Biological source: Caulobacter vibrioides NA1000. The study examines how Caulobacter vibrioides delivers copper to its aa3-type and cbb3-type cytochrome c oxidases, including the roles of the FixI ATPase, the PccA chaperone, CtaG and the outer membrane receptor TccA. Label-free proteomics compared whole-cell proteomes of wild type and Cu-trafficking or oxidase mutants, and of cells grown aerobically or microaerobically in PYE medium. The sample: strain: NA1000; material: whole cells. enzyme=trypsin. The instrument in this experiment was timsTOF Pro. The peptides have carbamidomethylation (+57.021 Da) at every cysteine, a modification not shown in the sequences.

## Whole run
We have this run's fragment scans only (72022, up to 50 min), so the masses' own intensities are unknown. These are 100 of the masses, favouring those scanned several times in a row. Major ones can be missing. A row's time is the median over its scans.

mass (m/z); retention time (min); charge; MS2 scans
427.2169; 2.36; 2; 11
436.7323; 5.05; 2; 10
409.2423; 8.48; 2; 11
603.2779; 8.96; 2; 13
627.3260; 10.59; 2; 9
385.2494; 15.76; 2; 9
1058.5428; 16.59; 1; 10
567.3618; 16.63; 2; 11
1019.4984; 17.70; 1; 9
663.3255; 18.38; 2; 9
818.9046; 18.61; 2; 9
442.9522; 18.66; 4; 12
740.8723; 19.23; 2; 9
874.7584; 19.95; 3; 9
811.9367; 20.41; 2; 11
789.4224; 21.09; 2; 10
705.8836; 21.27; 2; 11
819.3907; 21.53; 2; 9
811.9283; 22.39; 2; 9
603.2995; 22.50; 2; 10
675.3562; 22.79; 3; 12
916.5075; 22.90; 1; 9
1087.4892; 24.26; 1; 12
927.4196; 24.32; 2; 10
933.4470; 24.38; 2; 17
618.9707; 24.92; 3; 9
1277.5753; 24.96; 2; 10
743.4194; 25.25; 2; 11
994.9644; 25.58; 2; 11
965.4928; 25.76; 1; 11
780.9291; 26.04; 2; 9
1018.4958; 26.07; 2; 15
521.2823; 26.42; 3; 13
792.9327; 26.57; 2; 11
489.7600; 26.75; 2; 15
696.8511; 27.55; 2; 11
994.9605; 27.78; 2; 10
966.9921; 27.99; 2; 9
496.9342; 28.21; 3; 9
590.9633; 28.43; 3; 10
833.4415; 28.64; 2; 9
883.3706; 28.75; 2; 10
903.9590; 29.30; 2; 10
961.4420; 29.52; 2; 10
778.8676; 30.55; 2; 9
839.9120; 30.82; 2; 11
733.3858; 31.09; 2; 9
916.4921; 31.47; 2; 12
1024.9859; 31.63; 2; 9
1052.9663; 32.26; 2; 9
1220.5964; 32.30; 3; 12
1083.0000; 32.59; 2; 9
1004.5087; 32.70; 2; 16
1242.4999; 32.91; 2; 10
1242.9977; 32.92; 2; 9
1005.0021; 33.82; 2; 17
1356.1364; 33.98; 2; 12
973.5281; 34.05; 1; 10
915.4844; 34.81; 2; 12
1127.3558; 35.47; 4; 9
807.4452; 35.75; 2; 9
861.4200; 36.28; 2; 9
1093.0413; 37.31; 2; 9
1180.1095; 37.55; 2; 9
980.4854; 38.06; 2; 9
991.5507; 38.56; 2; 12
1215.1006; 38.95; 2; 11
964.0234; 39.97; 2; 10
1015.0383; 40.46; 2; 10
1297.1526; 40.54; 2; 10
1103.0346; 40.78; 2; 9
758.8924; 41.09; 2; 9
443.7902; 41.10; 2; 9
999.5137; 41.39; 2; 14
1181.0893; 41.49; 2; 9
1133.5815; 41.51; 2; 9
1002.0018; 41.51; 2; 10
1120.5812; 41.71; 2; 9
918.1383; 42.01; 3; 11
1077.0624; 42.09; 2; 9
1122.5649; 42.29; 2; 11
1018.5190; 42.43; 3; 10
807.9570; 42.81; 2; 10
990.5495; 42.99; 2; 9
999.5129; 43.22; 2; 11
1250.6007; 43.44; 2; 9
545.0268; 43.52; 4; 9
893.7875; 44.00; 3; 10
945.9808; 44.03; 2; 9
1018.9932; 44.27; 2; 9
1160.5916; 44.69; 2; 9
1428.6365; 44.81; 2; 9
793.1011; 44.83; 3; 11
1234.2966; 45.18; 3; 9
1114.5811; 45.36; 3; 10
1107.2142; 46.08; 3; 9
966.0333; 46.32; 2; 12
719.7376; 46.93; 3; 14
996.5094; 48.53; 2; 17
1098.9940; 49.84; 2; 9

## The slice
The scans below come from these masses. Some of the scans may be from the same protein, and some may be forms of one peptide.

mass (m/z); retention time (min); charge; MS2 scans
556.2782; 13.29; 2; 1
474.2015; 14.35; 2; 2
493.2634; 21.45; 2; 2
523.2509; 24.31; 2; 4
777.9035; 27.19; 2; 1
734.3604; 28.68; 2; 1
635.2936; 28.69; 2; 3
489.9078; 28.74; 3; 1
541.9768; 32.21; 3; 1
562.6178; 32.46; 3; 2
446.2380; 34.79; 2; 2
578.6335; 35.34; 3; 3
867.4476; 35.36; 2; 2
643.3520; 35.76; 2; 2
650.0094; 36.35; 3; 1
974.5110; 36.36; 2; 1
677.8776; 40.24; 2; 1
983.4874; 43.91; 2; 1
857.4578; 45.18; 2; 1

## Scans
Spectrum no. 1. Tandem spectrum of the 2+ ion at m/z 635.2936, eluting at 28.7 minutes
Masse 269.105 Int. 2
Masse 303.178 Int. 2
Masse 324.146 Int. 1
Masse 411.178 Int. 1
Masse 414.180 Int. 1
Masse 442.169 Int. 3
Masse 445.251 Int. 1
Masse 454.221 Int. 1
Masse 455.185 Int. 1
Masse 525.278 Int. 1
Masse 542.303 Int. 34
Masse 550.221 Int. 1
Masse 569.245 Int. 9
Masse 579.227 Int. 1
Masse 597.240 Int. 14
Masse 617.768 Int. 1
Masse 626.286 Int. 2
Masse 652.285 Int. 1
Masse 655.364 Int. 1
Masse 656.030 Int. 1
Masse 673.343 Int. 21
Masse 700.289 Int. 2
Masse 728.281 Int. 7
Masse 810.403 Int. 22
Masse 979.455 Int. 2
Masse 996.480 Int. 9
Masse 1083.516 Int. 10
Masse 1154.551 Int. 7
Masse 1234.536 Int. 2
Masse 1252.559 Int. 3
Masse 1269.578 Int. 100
Candidate sequences:
- DASWHMPAAQR	99%
Matched peaks: 303.178 y2+ | 445.251 y4+ | 542.303 y5+ | 673.343 y6+ | 810.403 y7+ | 996.480 y8+ | 1083.516 y9+ | 1154.551 y10+ | 597.240 b5+ | 728.281 b6+ | 525.278 y5-NH3+ | 979.455 y8-NH3+ | 442.169 b4-H2O+ | 579.227 b5-H2O+ | 569.245 a5+ | 700.289 a6+ | 626.286 precursor-H2O++ | 1269.578 precursor+ | 269.105 internal HM | 324.146 internal WH | 411.178 internal SWH | 455.185 internal WHM

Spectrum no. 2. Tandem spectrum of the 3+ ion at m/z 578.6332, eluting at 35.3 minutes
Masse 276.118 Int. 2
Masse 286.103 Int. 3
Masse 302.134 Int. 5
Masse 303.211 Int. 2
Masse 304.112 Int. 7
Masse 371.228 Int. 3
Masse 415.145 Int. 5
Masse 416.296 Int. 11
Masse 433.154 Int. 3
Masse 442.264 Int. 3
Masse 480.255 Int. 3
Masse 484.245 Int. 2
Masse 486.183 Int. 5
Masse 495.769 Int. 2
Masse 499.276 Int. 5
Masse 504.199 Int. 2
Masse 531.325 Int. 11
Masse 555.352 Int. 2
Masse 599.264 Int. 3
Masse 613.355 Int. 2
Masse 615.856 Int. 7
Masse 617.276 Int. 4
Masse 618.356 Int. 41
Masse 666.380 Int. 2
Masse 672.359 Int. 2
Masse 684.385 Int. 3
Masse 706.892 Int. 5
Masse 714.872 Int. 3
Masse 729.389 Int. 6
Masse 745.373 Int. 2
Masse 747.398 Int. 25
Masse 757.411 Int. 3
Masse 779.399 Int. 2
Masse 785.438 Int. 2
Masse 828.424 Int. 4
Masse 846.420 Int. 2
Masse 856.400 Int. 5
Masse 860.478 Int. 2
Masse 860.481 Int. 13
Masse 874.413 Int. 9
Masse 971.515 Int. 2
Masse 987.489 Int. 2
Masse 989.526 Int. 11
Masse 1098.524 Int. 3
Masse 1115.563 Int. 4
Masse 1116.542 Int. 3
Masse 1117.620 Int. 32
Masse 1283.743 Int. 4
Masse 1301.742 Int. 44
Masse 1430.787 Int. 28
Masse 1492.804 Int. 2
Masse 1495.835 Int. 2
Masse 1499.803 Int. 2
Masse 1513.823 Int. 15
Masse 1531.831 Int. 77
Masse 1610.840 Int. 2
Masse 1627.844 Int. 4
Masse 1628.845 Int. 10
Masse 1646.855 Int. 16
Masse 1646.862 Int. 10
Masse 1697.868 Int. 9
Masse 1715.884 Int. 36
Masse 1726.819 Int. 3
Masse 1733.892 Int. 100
Candidate sequences:
- SDTEALKELESDLKR	99%
Matched peaks: 303.211 y2+ | 416.296 y3+ | 531.325 y4+ | 618.356 y5+ | 747.398 y6+ | 860.481 y7+ | 989.526 y8+ | 1117.620 y9+ | 615.856 y10++ | 1301.742 y11+ | 1430.787 y12+ | 1531.831 y13+ | 1646.862 y14+ | 304.112 b3+ | 433.154 b4+ | 617.276 b6+ | 745.373 b7+ | 874.413 b8+ | 987.489 b9+ | 1116.542 b10+ | 729.389 y6-H2O+ | 971.515 y8-H2O+ | 1283.743 y11-H2O+ | 706.892 y12-H2O++ | 1513.823 y13-H2O+ | 757.411 y13-H2O++ | 1628.845 y14-H2O+ | 286.103 b3-H2O+ | 415.145 b4-H2O+ | 486.183 b5-H2O+ | 599.264 b6-H2O+ | 856.400 b8-H2O+ | 1098.524 b10-H2O+ | 276.118 a3+ | 846.420 a8+ | 1733.892 precursor+ | 302.134 internal TEA | 371.228 internal LKE | 442.264 internal EALK

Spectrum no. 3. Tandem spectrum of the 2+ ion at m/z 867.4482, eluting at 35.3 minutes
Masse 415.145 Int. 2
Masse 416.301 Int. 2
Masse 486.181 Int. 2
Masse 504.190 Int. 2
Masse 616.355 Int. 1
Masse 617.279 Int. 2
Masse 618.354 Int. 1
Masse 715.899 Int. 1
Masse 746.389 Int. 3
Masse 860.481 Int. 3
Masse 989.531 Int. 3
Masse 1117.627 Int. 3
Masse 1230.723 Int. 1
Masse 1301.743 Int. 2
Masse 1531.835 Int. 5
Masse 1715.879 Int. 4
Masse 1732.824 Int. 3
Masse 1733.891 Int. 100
Same neutral mass as scan 2, in a different charge state and at about the same time. Recurring here: scan 2's b6+, y3+, y5+, y7+, y8+, y9+, y11+ and y13+.
Candidate sequences:
- SDTEALKELESDLKR	99%
Matched peaks: 416.301 y3+ | 618.354 y5+ | 860.481 y7+ | 989.531 y8+ | 1117.627 y9+ | 1230.723 y10+ | 1301.743 y11+ | 715.899 y12++ | 1531.835 y13+ | 504.190 b5+ | 617.279 b6+ | 415.145 b4-H2O+ | 486.181 b5-H2O+ | 1733.891 precursor+

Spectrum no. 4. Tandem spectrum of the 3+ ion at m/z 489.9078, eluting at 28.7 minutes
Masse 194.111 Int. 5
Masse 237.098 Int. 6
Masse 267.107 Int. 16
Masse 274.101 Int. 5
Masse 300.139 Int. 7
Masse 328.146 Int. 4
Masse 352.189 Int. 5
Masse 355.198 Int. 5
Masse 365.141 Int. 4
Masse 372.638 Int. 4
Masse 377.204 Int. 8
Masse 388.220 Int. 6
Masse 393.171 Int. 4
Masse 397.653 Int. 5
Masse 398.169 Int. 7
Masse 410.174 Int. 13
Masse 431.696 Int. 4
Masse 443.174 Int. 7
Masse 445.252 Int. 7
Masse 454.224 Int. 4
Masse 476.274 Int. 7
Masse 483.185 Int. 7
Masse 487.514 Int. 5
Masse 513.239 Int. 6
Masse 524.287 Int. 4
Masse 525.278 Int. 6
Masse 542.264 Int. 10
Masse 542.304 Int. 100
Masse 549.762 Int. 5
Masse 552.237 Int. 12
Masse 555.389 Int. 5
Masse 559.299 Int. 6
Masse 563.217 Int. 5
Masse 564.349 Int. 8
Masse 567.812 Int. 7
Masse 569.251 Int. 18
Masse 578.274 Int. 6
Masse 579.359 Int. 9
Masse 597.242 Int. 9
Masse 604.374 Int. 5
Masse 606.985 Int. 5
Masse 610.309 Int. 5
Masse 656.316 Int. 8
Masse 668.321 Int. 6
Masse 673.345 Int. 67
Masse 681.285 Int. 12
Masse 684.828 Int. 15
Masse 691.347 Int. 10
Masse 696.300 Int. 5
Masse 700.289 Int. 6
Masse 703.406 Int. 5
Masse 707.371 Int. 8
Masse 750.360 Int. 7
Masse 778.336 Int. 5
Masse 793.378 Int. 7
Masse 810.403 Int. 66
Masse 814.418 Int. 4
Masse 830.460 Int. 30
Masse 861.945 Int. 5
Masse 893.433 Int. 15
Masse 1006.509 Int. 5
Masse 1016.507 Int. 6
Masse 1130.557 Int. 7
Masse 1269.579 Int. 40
Relative to scan 1, this peptide measures about 198.13 Da heavier. Recurring here: scan 1's y4+, y5+, y6+ and y7+.
Candidate sequences:
- VVDASWHMPAAQR	99%
Matched peaks: 445.252 y4+ | 542.304 y5+ | 673.345 y6+ | 810.403 y7+ | 542.264 y9++ | 1269.579 y11+ | 684.828 y12++ | 525.278 y5-NH3+ | 656.316 y6-NH3+ | 793.378 y7-NH3+ | 274.101 internal DAS | 300.139 internal MPA | 552.237 internal WHMP

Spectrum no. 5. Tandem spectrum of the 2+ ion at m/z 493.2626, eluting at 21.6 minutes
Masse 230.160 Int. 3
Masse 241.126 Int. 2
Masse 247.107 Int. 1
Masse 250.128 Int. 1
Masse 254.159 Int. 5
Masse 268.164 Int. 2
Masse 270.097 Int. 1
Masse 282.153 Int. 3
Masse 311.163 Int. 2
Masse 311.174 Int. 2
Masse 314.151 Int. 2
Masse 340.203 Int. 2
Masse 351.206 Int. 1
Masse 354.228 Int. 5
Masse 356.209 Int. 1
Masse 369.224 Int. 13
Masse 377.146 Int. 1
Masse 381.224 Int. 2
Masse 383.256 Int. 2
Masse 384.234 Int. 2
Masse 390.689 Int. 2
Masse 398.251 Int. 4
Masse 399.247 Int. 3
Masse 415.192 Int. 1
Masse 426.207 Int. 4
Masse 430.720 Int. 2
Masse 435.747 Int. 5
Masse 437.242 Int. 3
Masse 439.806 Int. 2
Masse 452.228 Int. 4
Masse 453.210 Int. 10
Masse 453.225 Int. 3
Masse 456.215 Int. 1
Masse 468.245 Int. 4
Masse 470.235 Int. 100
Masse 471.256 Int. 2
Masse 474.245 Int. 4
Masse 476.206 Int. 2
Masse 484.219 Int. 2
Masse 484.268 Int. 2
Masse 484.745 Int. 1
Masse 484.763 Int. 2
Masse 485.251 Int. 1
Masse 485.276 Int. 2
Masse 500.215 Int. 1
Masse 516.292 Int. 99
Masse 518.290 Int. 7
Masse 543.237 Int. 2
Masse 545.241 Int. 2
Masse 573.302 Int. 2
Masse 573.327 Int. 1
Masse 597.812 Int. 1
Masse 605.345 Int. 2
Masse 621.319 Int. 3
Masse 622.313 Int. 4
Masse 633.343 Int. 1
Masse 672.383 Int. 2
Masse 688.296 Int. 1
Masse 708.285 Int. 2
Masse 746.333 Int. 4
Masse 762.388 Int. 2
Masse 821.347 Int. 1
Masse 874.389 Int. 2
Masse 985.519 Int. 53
Candidate sequences: unassigned

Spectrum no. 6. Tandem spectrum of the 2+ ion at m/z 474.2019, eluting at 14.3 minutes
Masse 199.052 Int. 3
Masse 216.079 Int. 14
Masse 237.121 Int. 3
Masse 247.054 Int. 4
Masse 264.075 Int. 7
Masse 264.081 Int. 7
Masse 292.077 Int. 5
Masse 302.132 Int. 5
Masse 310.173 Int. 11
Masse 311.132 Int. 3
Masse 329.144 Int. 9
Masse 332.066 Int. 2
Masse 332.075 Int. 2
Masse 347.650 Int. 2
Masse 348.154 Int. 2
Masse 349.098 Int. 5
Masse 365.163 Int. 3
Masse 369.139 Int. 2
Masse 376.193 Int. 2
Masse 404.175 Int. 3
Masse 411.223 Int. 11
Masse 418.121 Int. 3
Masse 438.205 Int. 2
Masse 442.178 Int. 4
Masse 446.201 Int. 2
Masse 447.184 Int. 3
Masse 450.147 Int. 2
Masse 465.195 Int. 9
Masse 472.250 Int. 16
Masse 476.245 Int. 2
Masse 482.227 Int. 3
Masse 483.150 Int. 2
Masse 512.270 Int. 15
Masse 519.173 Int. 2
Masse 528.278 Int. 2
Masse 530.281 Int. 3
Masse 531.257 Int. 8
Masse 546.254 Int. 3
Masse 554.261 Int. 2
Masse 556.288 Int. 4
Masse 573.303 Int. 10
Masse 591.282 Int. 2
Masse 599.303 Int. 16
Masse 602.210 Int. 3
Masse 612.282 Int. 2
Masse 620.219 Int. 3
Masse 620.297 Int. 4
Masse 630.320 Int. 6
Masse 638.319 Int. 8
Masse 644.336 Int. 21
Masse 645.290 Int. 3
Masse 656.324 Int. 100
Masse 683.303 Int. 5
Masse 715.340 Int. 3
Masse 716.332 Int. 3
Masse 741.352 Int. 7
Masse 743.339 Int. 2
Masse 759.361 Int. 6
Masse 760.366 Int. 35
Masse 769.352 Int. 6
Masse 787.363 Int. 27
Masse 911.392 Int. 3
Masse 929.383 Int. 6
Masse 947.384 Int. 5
Candidate sequences:
- CMGSTTYK	99%
Matched peaks: 310.173 y2+ | 411.223 y3+ | 512.270 y4+ | 599.303 y5+ | 656.324 y6+ | 787.363 y7+ | 292.077 b2+ | 349.098 b3+ | 638.319 y6-H2O+ | 769.352 y7-H2O+ | 418.121 b4-H2O+ | 519.173 b5-H2O+ | 620.219 b6-H2O+ | 264.081 a2+ | 465.195 precursor-H2O++
Probable second peptide in the scan: SVDATPAER/2 at m/z 473.23, with 302.132 b3+ | 472.250 y4+ | 644.336 y6+ | 759.361 y7+

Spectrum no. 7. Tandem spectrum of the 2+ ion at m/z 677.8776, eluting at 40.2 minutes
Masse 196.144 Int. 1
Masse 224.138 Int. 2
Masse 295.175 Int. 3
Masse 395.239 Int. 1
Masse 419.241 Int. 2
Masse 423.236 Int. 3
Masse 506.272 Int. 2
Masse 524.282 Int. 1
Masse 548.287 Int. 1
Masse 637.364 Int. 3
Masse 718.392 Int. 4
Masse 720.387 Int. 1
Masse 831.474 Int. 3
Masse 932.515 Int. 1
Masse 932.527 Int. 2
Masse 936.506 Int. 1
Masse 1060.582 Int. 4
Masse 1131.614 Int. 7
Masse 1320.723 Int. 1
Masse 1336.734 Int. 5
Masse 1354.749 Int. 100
Candidate sequences: not identified

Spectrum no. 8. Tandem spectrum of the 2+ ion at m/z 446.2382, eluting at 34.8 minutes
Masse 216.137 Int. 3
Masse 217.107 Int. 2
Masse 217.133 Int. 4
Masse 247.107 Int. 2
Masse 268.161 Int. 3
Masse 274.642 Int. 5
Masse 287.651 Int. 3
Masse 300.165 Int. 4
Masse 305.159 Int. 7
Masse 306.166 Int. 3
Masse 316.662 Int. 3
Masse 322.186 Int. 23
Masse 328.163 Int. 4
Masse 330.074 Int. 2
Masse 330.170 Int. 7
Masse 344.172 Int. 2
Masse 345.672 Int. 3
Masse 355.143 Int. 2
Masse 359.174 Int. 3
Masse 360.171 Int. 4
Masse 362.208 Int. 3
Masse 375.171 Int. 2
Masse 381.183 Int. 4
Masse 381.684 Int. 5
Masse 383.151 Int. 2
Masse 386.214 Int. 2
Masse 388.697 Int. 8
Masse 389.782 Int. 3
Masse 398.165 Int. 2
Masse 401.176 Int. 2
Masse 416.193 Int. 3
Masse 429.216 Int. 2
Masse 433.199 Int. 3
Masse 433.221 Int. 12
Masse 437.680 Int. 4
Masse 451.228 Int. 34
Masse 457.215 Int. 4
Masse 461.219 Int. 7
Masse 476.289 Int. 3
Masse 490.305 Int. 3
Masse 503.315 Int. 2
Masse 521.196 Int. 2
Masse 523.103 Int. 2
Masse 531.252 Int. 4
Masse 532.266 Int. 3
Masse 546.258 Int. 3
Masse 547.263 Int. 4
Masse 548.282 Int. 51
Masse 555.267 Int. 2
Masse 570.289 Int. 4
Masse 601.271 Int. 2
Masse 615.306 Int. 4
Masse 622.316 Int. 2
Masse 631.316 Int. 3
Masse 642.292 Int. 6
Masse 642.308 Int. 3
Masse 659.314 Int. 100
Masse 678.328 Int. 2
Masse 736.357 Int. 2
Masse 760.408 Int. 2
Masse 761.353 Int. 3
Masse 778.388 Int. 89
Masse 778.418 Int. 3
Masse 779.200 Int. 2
Candidate sequences:
- LFT(-h2o)PEFR	85%
- something else	15%
Matched peaks: 322.186 y2+ | 451.228 y3+ | 548.282 y4+ | 274.642 y4++ | 631.316 y5+ | 778.388 y6+ | 570.289 b5+ | 305.159 y2-NH3+ | 433.221 y3-H2O+ | 531.252 y4-NH3+ | 761.353 y6-NH3+ | 381.183 y6-NH3++ | 328.163 internal FT(-h2o)P

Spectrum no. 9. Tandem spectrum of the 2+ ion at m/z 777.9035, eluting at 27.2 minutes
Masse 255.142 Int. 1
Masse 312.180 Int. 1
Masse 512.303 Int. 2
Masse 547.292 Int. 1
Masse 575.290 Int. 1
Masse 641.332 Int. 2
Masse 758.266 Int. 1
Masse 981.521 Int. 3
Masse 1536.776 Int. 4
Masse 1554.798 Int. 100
Candidate sequences:
- PSFSRPLEESLHR	90%
Matched peaks: 312.180 y2+ | 512.303 y4+ | 641.332 y5+ | 575.290 b5+ | 1554.798 precursor+

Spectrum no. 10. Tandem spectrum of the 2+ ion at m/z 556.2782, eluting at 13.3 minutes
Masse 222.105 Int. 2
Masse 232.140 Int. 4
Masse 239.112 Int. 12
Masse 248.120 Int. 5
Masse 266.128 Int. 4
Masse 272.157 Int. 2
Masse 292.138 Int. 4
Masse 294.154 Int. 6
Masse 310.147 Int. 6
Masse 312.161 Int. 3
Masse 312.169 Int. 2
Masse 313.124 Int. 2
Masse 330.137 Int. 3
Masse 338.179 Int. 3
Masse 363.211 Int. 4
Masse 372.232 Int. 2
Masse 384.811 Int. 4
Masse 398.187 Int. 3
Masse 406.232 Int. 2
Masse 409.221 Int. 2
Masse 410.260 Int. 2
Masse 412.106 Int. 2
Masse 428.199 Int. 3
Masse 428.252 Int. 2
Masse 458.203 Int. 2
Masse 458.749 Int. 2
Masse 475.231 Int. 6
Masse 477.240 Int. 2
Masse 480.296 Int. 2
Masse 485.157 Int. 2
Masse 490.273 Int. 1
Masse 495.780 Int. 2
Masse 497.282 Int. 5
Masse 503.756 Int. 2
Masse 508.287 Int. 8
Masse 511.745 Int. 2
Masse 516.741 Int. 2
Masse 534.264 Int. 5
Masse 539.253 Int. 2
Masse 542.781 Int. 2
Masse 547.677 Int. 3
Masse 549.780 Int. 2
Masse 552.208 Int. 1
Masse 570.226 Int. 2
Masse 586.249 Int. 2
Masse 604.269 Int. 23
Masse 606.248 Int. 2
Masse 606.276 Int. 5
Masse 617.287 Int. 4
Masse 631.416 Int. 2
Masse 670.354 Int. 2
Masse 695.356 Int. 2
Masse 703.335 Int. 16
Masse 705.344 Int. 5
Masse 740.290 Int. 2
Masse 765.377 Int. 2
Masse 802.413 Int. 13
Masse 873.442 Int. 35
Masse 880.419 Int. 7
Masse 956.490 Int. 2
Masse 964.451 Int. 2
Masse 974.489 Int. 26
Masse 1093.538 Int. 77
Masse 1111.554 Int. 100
Candidate sequences:
- HTAVVEGADGR	99%
Matched peaks: 232.140 y2+ | 475.231 y5+ | 604.269 y6+ | 703.335 y7+ | 802.413 y8+ | 873.442 y9+ | 974.489 y10+ | 239.112 b2+ | 310.147 b3+ | 409.221 b4+ | 508.287 b5+ | 765.377 b8+ | 880.419 b9+ | 330.137 y3-NH3+ | 458.203 y5-NH3+ | 586.249 y6-H2O+ | 956.490 y10-H2O+ | 292.138 b3-H2O+ | 490.273 b5-H2O+ | 480.296 a5+ | 1111.554 precursor+

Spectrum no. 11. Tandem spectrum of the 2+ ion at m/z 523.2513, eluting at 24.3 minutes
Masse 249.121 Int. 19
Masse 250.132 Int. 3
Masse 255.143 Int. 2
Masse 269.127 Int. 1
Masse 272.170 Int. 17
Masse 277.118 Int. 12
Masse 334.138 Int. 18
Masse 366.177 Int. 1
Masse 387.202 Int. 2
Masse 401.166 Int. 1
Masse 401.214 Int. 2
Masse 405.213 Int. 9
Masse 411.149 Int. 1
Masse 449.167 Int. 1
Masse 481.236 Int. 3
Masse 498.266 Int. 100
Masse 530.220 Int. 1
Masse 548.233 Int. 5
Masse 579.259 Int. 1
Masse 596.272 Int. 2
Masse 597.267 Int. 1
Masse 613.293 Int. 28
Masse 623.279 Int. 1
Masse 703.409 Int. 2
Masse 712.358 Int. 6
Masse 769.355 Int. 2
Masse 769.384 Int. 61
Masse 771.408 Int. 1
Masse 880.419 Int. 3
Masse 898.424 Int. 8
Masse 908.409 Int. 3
Candidate sequences:
- FEGVDPEPR	99%
Matched peaks: 272.170 y2+ | 401.214 y3+ | 498.266 y4+ | 613.293 y5+ | 712.358 y6+ | 769.384 y7+ | 898.424 y8+ | 277.118 b2+ | 334.138 b3+ | 548.233 b5+ | 255.143 y2-NH3+ | 481.236 y4-NH3+ | 596.272 y5-NH3+ | 880.419 y8-H2O+ | 530.220 b5-H2O+ | 249.121 a2+ | 401.166 internal EGVD

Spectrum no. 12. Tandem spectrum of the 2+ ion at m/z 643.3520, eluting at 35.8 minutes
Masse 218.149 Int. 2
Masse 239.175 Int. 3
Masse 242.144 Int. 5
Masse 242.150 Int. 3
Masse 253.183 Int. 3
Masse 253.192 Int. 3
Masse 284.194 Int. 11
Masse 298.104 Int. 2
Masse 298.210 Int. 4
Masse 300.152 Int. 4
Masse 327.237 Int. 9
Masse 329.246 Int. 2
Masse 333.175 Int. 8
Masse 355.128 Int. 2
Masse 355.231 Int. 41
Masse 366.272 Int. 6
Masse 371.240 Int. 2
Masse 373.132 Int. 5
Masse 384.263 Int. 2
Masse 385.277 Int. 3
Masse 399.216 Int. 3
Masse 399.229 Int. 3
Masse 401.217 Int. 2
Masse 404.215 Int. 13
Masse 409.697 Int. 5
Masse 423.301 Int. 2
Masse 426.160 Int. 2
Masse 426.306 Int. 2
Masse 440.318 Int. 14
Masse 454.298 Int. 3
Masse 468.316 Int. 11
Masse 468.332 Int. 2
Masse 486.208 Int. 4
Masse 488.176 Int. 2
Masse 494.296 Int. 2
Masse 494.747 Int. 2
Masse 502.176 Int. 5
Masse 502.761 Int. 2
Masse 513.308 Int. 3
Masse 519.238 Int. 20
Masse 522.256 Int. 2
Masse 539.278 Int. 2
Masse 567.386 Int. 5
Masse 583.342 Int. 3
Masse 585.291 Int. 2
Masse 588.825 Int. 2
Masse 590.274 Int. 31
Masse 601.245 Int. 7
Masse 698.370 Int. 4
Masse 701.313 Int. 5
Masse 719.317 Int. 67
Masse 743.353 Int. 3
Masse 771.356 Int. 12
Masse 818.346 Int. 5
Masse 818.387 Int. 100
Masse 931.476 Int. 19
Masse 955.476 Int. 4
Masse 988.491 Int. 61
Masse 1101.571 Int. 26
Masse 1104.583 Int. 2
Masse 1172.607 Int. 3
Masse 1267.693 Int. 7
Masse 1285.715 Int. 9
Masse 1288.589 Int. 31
Candidate sequences:
- IALGIVEADADAK	99%
Matched peaks: 218.149 y2+ | 333.175 y3+ | 404.215 y4+ | 519.238 y5+ | 590.274 y6+ | 719.317 y7+ | 818.387 y8+ | 409.697 y8++ | 931.476 y9+ | 988.491 y10+ | 494.747 y10++ | 1101.571 y11+ | 1172.607 y12+ | 298.210 b3+ | 355.231 b4+ | 468.316 b5+ | 567.386 b6+ | 701.313 y7-H2O+ | 327.237 a4+ | 440.318 a5+ | 242.150 internal ALG | 284.194 internal LGI | 300.152 internal VEA | 373.132 internal ADAD

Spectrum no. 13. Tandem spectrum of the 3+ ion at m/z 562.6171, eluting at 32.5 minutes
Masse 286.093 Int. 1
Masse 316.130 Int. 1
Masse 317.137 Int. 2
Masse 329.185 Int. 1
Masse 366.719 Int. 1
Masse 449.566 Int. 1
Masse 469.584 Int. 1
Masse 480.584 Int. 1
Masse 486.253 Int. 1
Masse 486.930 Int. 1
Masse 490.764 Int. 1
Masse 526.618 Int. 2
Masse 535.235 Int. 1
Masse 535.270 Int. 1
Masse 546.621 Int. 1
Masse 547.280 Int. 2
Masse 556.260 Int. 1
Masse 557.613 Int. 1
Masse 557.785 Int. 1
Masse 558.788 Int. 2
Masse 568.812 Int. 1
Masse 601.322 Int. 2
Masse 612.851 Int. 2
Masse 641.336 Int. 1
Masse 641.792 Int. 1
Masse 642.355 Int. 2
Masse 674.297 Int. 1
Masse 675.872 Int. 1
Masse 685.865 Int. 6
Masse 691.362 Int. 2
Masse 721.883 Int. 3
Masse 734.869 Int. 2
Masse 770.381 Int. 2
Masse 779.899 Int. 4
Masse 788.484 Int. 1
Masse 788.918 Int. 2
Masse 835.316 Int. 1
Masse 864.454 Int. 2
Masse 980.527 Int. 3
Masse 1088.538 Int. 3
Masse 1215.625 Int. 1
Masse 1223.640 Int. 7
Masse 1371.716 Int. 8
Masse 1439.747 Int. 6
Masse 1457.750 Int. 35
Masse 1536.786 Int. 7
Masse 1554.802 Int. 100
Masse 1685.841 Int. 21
Candidate sequences:
- MPSFSRPLEESLHR	99%
Matched peaks: 641.336 y5+ | 770.381 y6+ | 980.527 y8+ | 490.764 y8++ | 568.812 y9++ | 1223.640 y10+ | 685.865 y11++ | 1457.750 y12+ | 1554.802 y13+ | 316.130 b3+ | 1439.747 y12-H2O+ | 1536.786 y13-H2O+ | 1685.841 precursor+ | 556.260 internal PLEES

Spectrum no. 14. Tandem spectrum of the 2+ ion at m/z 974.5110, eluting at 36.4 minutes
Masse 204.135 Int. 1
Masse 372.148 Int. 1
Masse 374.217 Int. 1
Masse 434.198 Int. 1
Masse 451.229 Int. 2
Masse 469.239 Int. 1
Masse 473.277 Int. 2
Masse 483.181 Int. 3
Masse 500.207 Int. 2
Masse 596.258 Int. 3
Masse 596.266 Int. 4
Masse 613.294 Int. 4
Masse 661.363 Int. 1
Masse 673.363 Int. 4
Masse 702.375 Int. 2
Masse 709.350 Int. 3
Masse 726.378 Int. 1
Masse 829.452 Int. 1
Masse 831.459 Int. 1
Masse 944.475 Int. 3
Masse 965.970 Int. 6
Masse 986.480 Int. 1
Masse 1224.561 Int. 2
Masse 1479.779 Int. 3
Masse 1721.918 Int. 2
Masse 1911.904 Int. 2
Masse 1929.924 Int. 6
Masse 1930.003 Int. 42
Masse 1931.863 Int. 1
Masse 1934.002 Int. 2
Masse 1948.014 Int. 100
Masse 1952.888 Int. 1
Candidate sequences:
- EPNKPIGSYLFSGPTGVGK	90%
Matched peaks: 204.135 y2+ | 702.375 y8+ | 1479.779 y15+ | 1721.918 y17+ | 469.239 b4+ | 451.229 b4-H2O+ | 661.363 b6-H2O+ | 1948.014 precursor+
Probable second peptide in the scan: QQDQLIDYDGVAEVAQR/2 at m/z 974.47, with 372.148 b3+ | 500.207 b4+ | 613.294 b5+ | 673.363 y6+ | 726.378 b6+ | 829.452 y8+ | 944.475 y9+

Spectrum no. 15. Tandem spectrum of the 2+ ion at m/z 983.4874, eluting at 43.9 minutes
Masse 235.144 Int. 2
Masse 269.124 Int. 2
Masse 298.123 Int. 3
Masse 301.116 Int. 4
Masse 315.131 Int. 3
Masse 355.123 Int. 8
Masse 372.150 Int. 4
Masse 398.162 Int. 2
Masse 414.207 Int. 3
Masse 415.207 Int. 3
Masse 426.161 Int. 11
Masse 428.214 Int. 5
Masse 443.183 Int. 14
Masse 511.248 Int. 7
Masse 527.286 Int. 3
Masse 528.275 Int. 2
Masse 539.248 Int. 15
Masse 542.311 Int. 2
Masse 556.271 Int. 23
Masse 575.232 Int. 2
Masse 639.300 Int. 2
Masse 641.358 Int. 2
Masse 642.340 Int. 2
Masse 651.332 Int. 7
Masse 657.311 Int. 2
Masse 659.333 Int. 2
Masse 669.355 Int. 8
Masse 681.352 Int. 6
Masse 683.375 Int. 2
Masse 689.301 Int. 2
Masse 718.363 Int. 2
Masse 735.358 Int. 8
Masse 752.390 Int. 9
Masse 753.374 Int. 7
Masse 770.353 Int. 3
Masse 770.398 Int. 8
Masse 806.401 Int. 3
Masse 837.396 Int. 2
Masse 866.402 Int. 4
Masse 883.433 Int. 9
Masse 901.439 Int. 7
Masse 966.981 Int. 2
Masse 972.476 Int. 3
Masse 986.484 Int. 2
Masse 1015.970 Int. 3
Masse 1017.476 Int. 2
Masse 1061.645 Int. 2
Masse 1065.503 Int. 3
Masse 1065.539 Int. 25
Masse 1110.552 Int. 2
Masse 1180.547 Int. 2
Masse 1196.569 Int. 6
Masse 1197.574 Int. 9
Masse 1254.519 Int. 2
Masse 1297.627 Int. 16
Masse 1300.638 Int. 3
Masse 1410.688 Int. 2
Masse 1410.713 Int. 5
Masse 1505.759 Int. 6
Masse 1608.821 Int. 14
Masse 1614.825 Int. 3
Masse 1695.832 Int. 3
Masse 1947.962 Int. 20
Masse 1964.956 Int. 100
Candidate sequences:
- QGDAAILTMPTWGLYNSK	99%
Matched peaks: 511.248 y4+ | 681.352 y6+ | 1065.539 y9+ | 1196.569 y10+ | 1297.627 y11+ | 1410.713 y12+ | 301.116 b3+ | 372.150 b4+ | 443.183 b5+ | 556.271 b6+ | 669.355 b7+ | 770.398 b8+ | 901.439 b9+ | 1505.759 y13-H2O+ | 355.123 b4-NH3+ | 426.161 b5-NH3+ | 539.248 b6-NH3+ | 752.390 b8-H2O+ | 753.374 b8-NH3+ | 883.433 b9-H2O+ | 528.275 a6+ | 641.358 a7+ | 315.131 internal GDAA

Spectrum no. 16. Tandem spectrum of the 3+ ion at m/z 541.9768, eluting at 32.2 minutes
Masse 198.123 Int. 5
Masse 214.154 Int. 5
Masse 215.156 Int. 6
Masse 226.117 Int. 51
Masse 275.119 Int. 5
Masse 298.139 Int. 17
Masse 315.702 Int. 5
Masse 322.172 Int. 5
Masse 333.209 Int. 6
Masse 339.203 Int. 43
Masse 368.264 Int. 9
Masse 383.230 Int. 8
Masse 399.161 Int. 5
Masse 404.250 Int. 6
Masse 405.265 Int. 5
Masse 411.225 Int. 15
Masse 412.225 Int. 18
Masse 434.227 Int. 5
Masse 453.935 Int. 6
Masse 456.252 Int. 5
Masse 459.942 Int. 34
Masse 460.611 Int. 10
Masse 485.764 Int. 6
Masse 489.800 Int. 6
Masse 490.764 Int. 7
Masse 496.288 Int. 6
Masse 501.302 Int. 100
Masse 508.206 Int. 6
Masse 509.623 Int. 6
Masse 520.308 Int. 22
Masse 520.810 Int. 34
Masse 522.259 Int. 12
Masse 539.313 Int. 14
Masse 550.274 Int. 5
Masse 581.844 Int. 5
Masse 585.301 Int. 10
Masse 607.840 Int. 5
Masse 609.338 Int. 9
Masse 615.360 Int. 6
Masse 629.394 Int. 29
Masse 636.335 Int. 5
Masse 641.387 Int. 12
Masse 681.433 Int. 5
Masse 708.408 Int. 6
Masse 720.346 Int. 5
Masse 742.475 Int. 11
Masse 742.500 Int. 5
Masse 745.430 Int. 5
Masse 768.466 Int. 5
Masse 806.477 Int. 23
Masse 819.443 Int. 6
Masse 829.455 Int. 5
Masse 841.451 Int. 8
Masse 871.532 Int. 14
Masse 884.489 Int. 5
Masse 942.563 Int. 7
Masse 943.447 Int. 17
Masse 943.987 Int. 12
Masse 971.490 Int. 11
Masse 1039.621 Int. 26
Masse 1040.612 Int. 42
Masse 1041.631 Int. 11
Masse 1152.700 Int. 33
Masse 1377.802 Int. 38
Candidate sequences:
- VM(ox)PQIPAELKPAVSK	99%
Matched peaks: 333.209 y3+ | 404.250 y4+ | 501.302 y5+ | 629.394 y6+ | 742.475 y7+ | 871.532 y8+ | 942.563 y9+ | 1039.621 y10+ | 520.308 y10++ | 1152.700 y11+ | 1377.802 y13+ | 459.942 y13+++ | 585.301 b5+ | 298.139 internal PAE | 339.203 internal PQI | 411.225 internal IPAE | 539.313 internal PAELK | 636.335 internal PQIPAE

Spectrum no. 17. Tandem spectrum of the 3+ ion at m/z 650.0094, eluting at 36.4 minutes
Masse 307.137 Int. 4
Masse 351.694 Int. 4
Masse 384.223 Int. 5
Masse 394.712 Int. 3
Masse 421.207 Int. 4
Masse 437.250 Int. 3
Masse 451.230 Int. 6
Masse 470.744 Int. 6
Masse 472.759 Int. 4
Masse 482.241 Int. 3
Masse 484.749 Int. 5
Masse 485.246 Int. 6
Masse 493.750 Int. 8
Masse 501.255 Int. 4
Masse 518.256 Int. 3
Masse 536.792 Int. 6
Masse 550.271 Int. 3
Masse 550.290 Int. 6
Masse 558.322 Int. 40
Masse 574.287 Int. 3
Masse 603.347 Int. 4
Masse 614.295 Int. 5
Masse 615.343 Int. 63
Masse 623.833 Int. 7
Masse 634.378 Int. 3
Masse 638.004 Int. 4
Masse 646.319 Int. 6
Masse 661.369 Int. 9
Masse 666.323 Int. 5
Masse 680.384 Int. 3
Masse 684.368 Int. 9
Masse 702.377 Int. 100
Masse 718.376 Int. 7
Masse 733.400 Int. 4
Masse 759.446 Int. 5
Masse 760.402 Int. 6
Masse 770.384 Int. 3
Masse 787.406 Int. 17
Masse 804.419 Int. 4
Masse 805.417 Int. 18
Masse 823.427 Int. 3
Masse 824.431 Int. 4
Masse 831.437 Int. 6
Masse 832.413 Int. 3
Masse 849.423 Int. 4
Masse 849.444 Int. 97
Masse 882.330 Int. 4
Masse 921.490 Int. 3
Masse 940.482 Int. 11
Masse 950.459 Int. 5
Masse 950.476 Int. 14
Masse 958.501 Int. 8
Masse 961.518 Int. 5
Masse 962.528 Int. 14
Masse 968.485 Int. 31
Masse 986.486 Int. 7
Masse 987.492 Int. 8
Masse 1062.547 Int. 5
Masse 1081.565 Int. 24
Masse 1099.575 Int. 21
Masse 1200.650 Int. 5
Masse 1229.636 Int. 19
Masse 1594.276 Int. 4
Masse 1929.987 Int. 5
Candidate sequences:
- EPNKPIGSYLFSGPTGVGK	90%
Matched peaks: 558.322 y6+ | 615.343 y7+ | 702.377 y8+ | 351.694 y8++ | 849.444 y9+ | 962.528 y10+ | 823.427 b8+ | 986.486 b9+ | 493.750 b9++ | 1099.575 b10+ | 550.290 b10++ | 684.368 y8-H2O+ | 831.437 y9-H2O+ | 832.413 y9-NH3+ | 472.759 y10-H2O++ | 451.230 b4-H2O+ | 661.369 b6-H2O+ | 805.417 b8-H2O+ | 968.485 b9-H2O+ | 484.749 b9-H2O++ | 1081.565 b10-H2O+ | 958.501 a9+ | 421.207 internal IGSY | 437.250 internal PNKP | 518.256 internal PIGSY | 485.246 b9-H2O++ iso1 | 987.492 b9+ iso1

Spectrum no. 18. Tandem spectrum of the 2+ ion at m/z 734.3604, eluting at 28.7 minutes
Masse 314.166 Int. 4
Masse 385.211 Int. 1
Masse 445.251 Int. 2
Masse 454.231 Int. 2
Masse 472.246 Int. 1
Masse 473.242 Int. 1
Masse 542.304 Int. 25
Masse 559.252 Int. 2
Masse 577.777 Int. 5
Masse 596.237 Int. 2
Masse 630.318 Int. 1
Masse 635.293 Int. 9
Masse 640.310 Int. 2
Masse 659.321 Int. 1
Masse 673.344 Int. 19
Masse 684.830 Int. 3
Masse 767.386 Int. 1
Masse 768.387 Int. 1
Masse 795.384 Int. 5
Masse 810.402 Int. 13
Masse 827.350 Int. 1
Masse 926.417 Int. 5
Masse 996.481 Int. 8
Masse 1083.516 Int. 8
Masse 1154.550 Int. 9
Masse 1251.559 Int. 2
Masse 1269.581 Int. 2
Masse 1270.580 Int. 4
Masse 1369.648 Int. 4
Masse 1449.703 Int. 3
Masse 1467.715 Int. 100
Same neutral mass as scan 4, in a different charge state and at about the same time. The peaks in common include that scan's y4+, y5+, y6+, y7+, y11+ and y12++.
Candidate sequences:
- VVDASWHMPAAQR	99%
Matched peaks: 445.251 y4+ | 542.304 y5+ | 673.344 y6+ | 810.402 y7+ | 996.481 y8+ | 1083.516 y9+ | 1154.550 y10+ | 577.777 y10++ | 1269.581 y11+ | 635.293 y11++ | 684.830 y12++ | 385.211 b4+ | 795.384 b7+ | 926.417 b8+ | 1251.559 y11-H2O+ | 454.231 b5-H2O+ | 640.310 b6-H2O+ | 767.386 a7+ | 1467.715 precursor+

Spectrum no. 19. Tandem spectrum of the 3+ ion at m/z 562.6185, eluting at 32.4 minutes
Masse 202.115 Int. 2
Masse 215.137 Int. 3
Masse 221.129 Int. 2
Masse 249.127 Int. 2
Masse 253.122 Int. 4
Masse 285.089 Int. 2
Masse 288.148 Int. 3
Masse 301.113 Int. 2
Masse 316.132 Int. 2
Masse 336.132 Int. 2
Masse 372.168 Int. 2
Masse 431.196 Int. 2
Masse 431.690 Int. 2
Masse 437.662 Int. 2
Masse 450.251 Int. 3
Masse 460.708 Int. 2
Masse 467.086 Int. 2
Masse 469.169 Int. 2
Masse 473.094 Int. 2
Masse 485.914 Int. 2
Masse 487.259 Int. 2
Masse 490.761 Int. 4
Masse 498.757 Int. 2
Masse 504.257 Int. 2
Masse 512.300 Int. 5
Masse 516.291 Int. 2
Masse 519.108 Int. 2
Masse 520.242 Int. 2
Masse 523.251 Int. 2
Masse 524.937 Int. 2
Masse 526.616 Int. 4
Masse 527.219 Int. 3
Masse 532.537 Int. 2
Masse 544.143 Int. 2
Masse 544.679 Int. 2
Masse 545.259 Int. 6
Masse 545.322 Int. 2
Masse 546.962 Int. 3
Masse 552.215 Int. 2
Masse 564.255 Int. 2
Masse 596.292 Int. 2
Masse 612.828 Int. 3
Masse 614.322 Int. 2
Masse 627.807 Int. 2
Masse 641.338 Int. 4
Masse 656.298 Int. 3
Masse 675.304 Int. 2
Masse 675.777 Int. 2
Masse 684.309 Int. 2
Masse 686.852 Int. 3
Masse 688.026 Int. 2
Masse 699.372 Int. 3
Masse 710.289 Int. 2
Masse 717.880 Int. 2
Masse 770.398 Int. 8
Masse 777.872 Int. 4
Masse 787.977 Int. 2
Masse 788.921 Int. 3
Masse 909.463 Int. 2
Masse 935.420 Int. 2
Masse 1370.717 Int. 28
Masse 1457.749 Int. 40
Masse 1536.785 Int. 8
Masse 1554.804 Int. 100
Same precursor as scan 13 and at about the same time. Recurring here: that scan's b3+, y5+, y8++, y12+ and y13+.
Candidate sequences:
- MPSFSRPLEESLHR	90%
Matched peaks: 641.338 y5+ | 490.761 y8++ | 1370.717 y11+ | 1457.749 y12+ | 1554.804 y13+ | 316.132 b3+ | 1536.785 y13-H2O+

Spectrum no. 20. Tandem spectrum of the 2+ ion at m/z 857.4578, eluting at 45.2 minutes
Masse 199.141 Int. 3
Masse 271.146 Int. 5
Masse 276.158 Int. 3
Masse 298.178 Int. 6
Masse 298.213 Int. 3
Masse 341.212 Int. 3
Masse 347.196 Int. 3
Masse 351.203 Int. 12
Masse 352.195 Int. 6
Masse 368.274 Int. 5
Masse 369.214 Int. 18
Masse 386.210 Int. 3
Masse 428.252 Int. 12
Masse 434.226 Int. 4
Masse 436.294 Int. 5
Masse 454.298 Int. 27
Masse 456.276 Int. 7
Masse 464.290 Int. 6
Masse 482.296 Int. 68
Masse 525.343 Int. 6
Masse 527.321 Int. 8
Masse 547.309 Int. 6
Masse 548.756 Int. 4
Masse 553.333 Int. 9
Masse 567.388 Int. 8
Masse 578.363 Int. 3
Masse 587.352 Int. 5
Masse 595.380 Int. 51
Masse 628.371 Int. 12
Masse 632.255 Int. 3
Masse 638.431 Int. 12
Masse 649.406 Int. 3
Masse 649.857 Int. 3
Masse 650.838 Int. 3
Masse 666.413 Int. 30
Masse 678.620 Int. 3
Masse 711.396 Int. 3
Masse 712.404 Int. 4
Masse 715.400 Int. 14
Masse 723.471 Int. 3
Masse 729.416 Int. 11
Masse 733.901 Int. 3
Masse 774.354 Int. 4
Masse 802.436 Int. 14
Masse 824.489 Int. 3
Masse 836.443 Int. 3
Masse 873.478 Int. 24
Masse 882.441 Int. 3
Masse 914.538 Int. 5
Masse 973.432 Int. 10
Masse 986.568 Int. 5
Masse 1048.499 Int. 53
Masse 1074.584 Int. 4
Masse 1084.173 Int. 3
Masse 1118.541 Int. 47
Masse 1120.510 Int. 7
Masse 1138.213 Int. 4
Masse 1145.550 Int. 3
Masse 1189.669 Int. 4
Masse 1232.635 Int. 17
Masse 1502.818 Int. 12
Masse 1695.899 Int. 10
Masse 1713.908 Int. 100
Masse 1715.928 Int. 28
Candidate sequences:
- PLSALIAPDGTMLSAEK	99%
Matched peaks: 276.158 y2+ | 347.196 y3+ | 434.226 y4+ | 547.309 y5+ | 1048.499 y10+ | 1232.635 y12+ | 298.178 b3+ | 369.214 b4+ | 482.296 b5+ | 595.380 b6+ | 666.413 b7+ | 351.203 b4-H2O+ | 464.290 b5-H2O+ | 567.388 a6+ | 1713.908 precursor+ | 298.213 internal ALI

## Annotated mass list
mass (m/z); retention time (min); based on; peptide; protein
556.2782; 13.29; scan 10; HTAVVEGADGR; Peptidase family S41 protein (A0A0H3C4D5)
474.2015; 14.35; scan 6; CMGSTTYK; clpA
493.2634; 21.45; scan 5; unlabelled; -
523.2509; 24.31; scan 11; FEGVDPEPR; 3-mercaptopyruvate sulfurtransferase (A0A0H3C879)
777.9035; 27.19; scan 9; PSFSRPLEESLHR; clpA
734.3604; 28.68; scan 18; VVDASWHMPAAQR; 3-mercaptopyruvate sulfurtransferase (A0A0H3C879)
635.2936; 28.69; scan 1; DASWHMPAAQR; 3-mercaptopyruvate sulfurtransferase (A0A0H3C879)
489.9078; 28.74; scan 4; VVDASWHMPAAQR; 3-mercaptopyruvate sulfurtransferase (A0A0H3C879)
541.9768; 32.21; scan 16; VM(ox)PQIPAELKPAVSK; Conserved membrane spanning protein (A0A0H3C841)
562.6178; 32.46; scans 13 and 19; MPSFSRPLEESLHR; clpA
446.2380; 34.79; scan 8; LFT(-h2o)PEFR; clpA
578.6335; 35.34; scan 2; SDTEALKELESDLKR; clpA
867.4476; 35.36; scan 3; SDTEALKELESDLKR; clpA
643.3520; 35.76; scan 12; IALGIVEADADAK; Conserved membrane spanning protein (A0A0H3C841)
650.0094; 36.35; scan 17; EPNKPIGSYLFSGPTGVGK; clpA
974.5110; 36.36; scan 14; EPNKPIGSYLFSGPTGVGK; clpA
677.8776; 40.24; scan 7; unlabelled; -
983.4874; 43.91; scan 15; QGDAAILTMPTWGLYNSK; Peptidase family S41 protein (A0A0H3C4D5)
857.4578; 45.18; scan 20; PLSALIAPDGTMLSAEK; 3-mercaptopyruvate sulfurtransferase (A0A0H3C879)

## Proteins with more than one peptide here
- Scans 1, 4, 11, 18 and 20: 4 peptides of 3-mercaptopyruvate sulfurtransferase (CCNA_01492, A0A0H3C879). These scans cover residues 25-37, 181-189 and 204-220 of its 285 residues.
- Scans 2, 3, 6, 8, 9, 13, 14, 17 and 19: 6 peptides of ATP-dependent clp protease ATP-binding subunit ClpA (clpA, A0A0H3C9D6). These scans cover residues 1-14, 330-337, 456-470, 495-513 and 647-653 of its 776 residues.
- Scans 10 and 15: 2 peptides of Peptidase family S41 protein (CCNA_00686, A0A0H3C4D5). These scans cover residues 199-209 and 245-262 of its 477 residues.
- Scans 12 and 16: 2 peptides of Conserved membrane spanning protein (CCNA_02067, A0A0H3C841). These scans cover residues 67-81 and 159-171 of its 204 residues.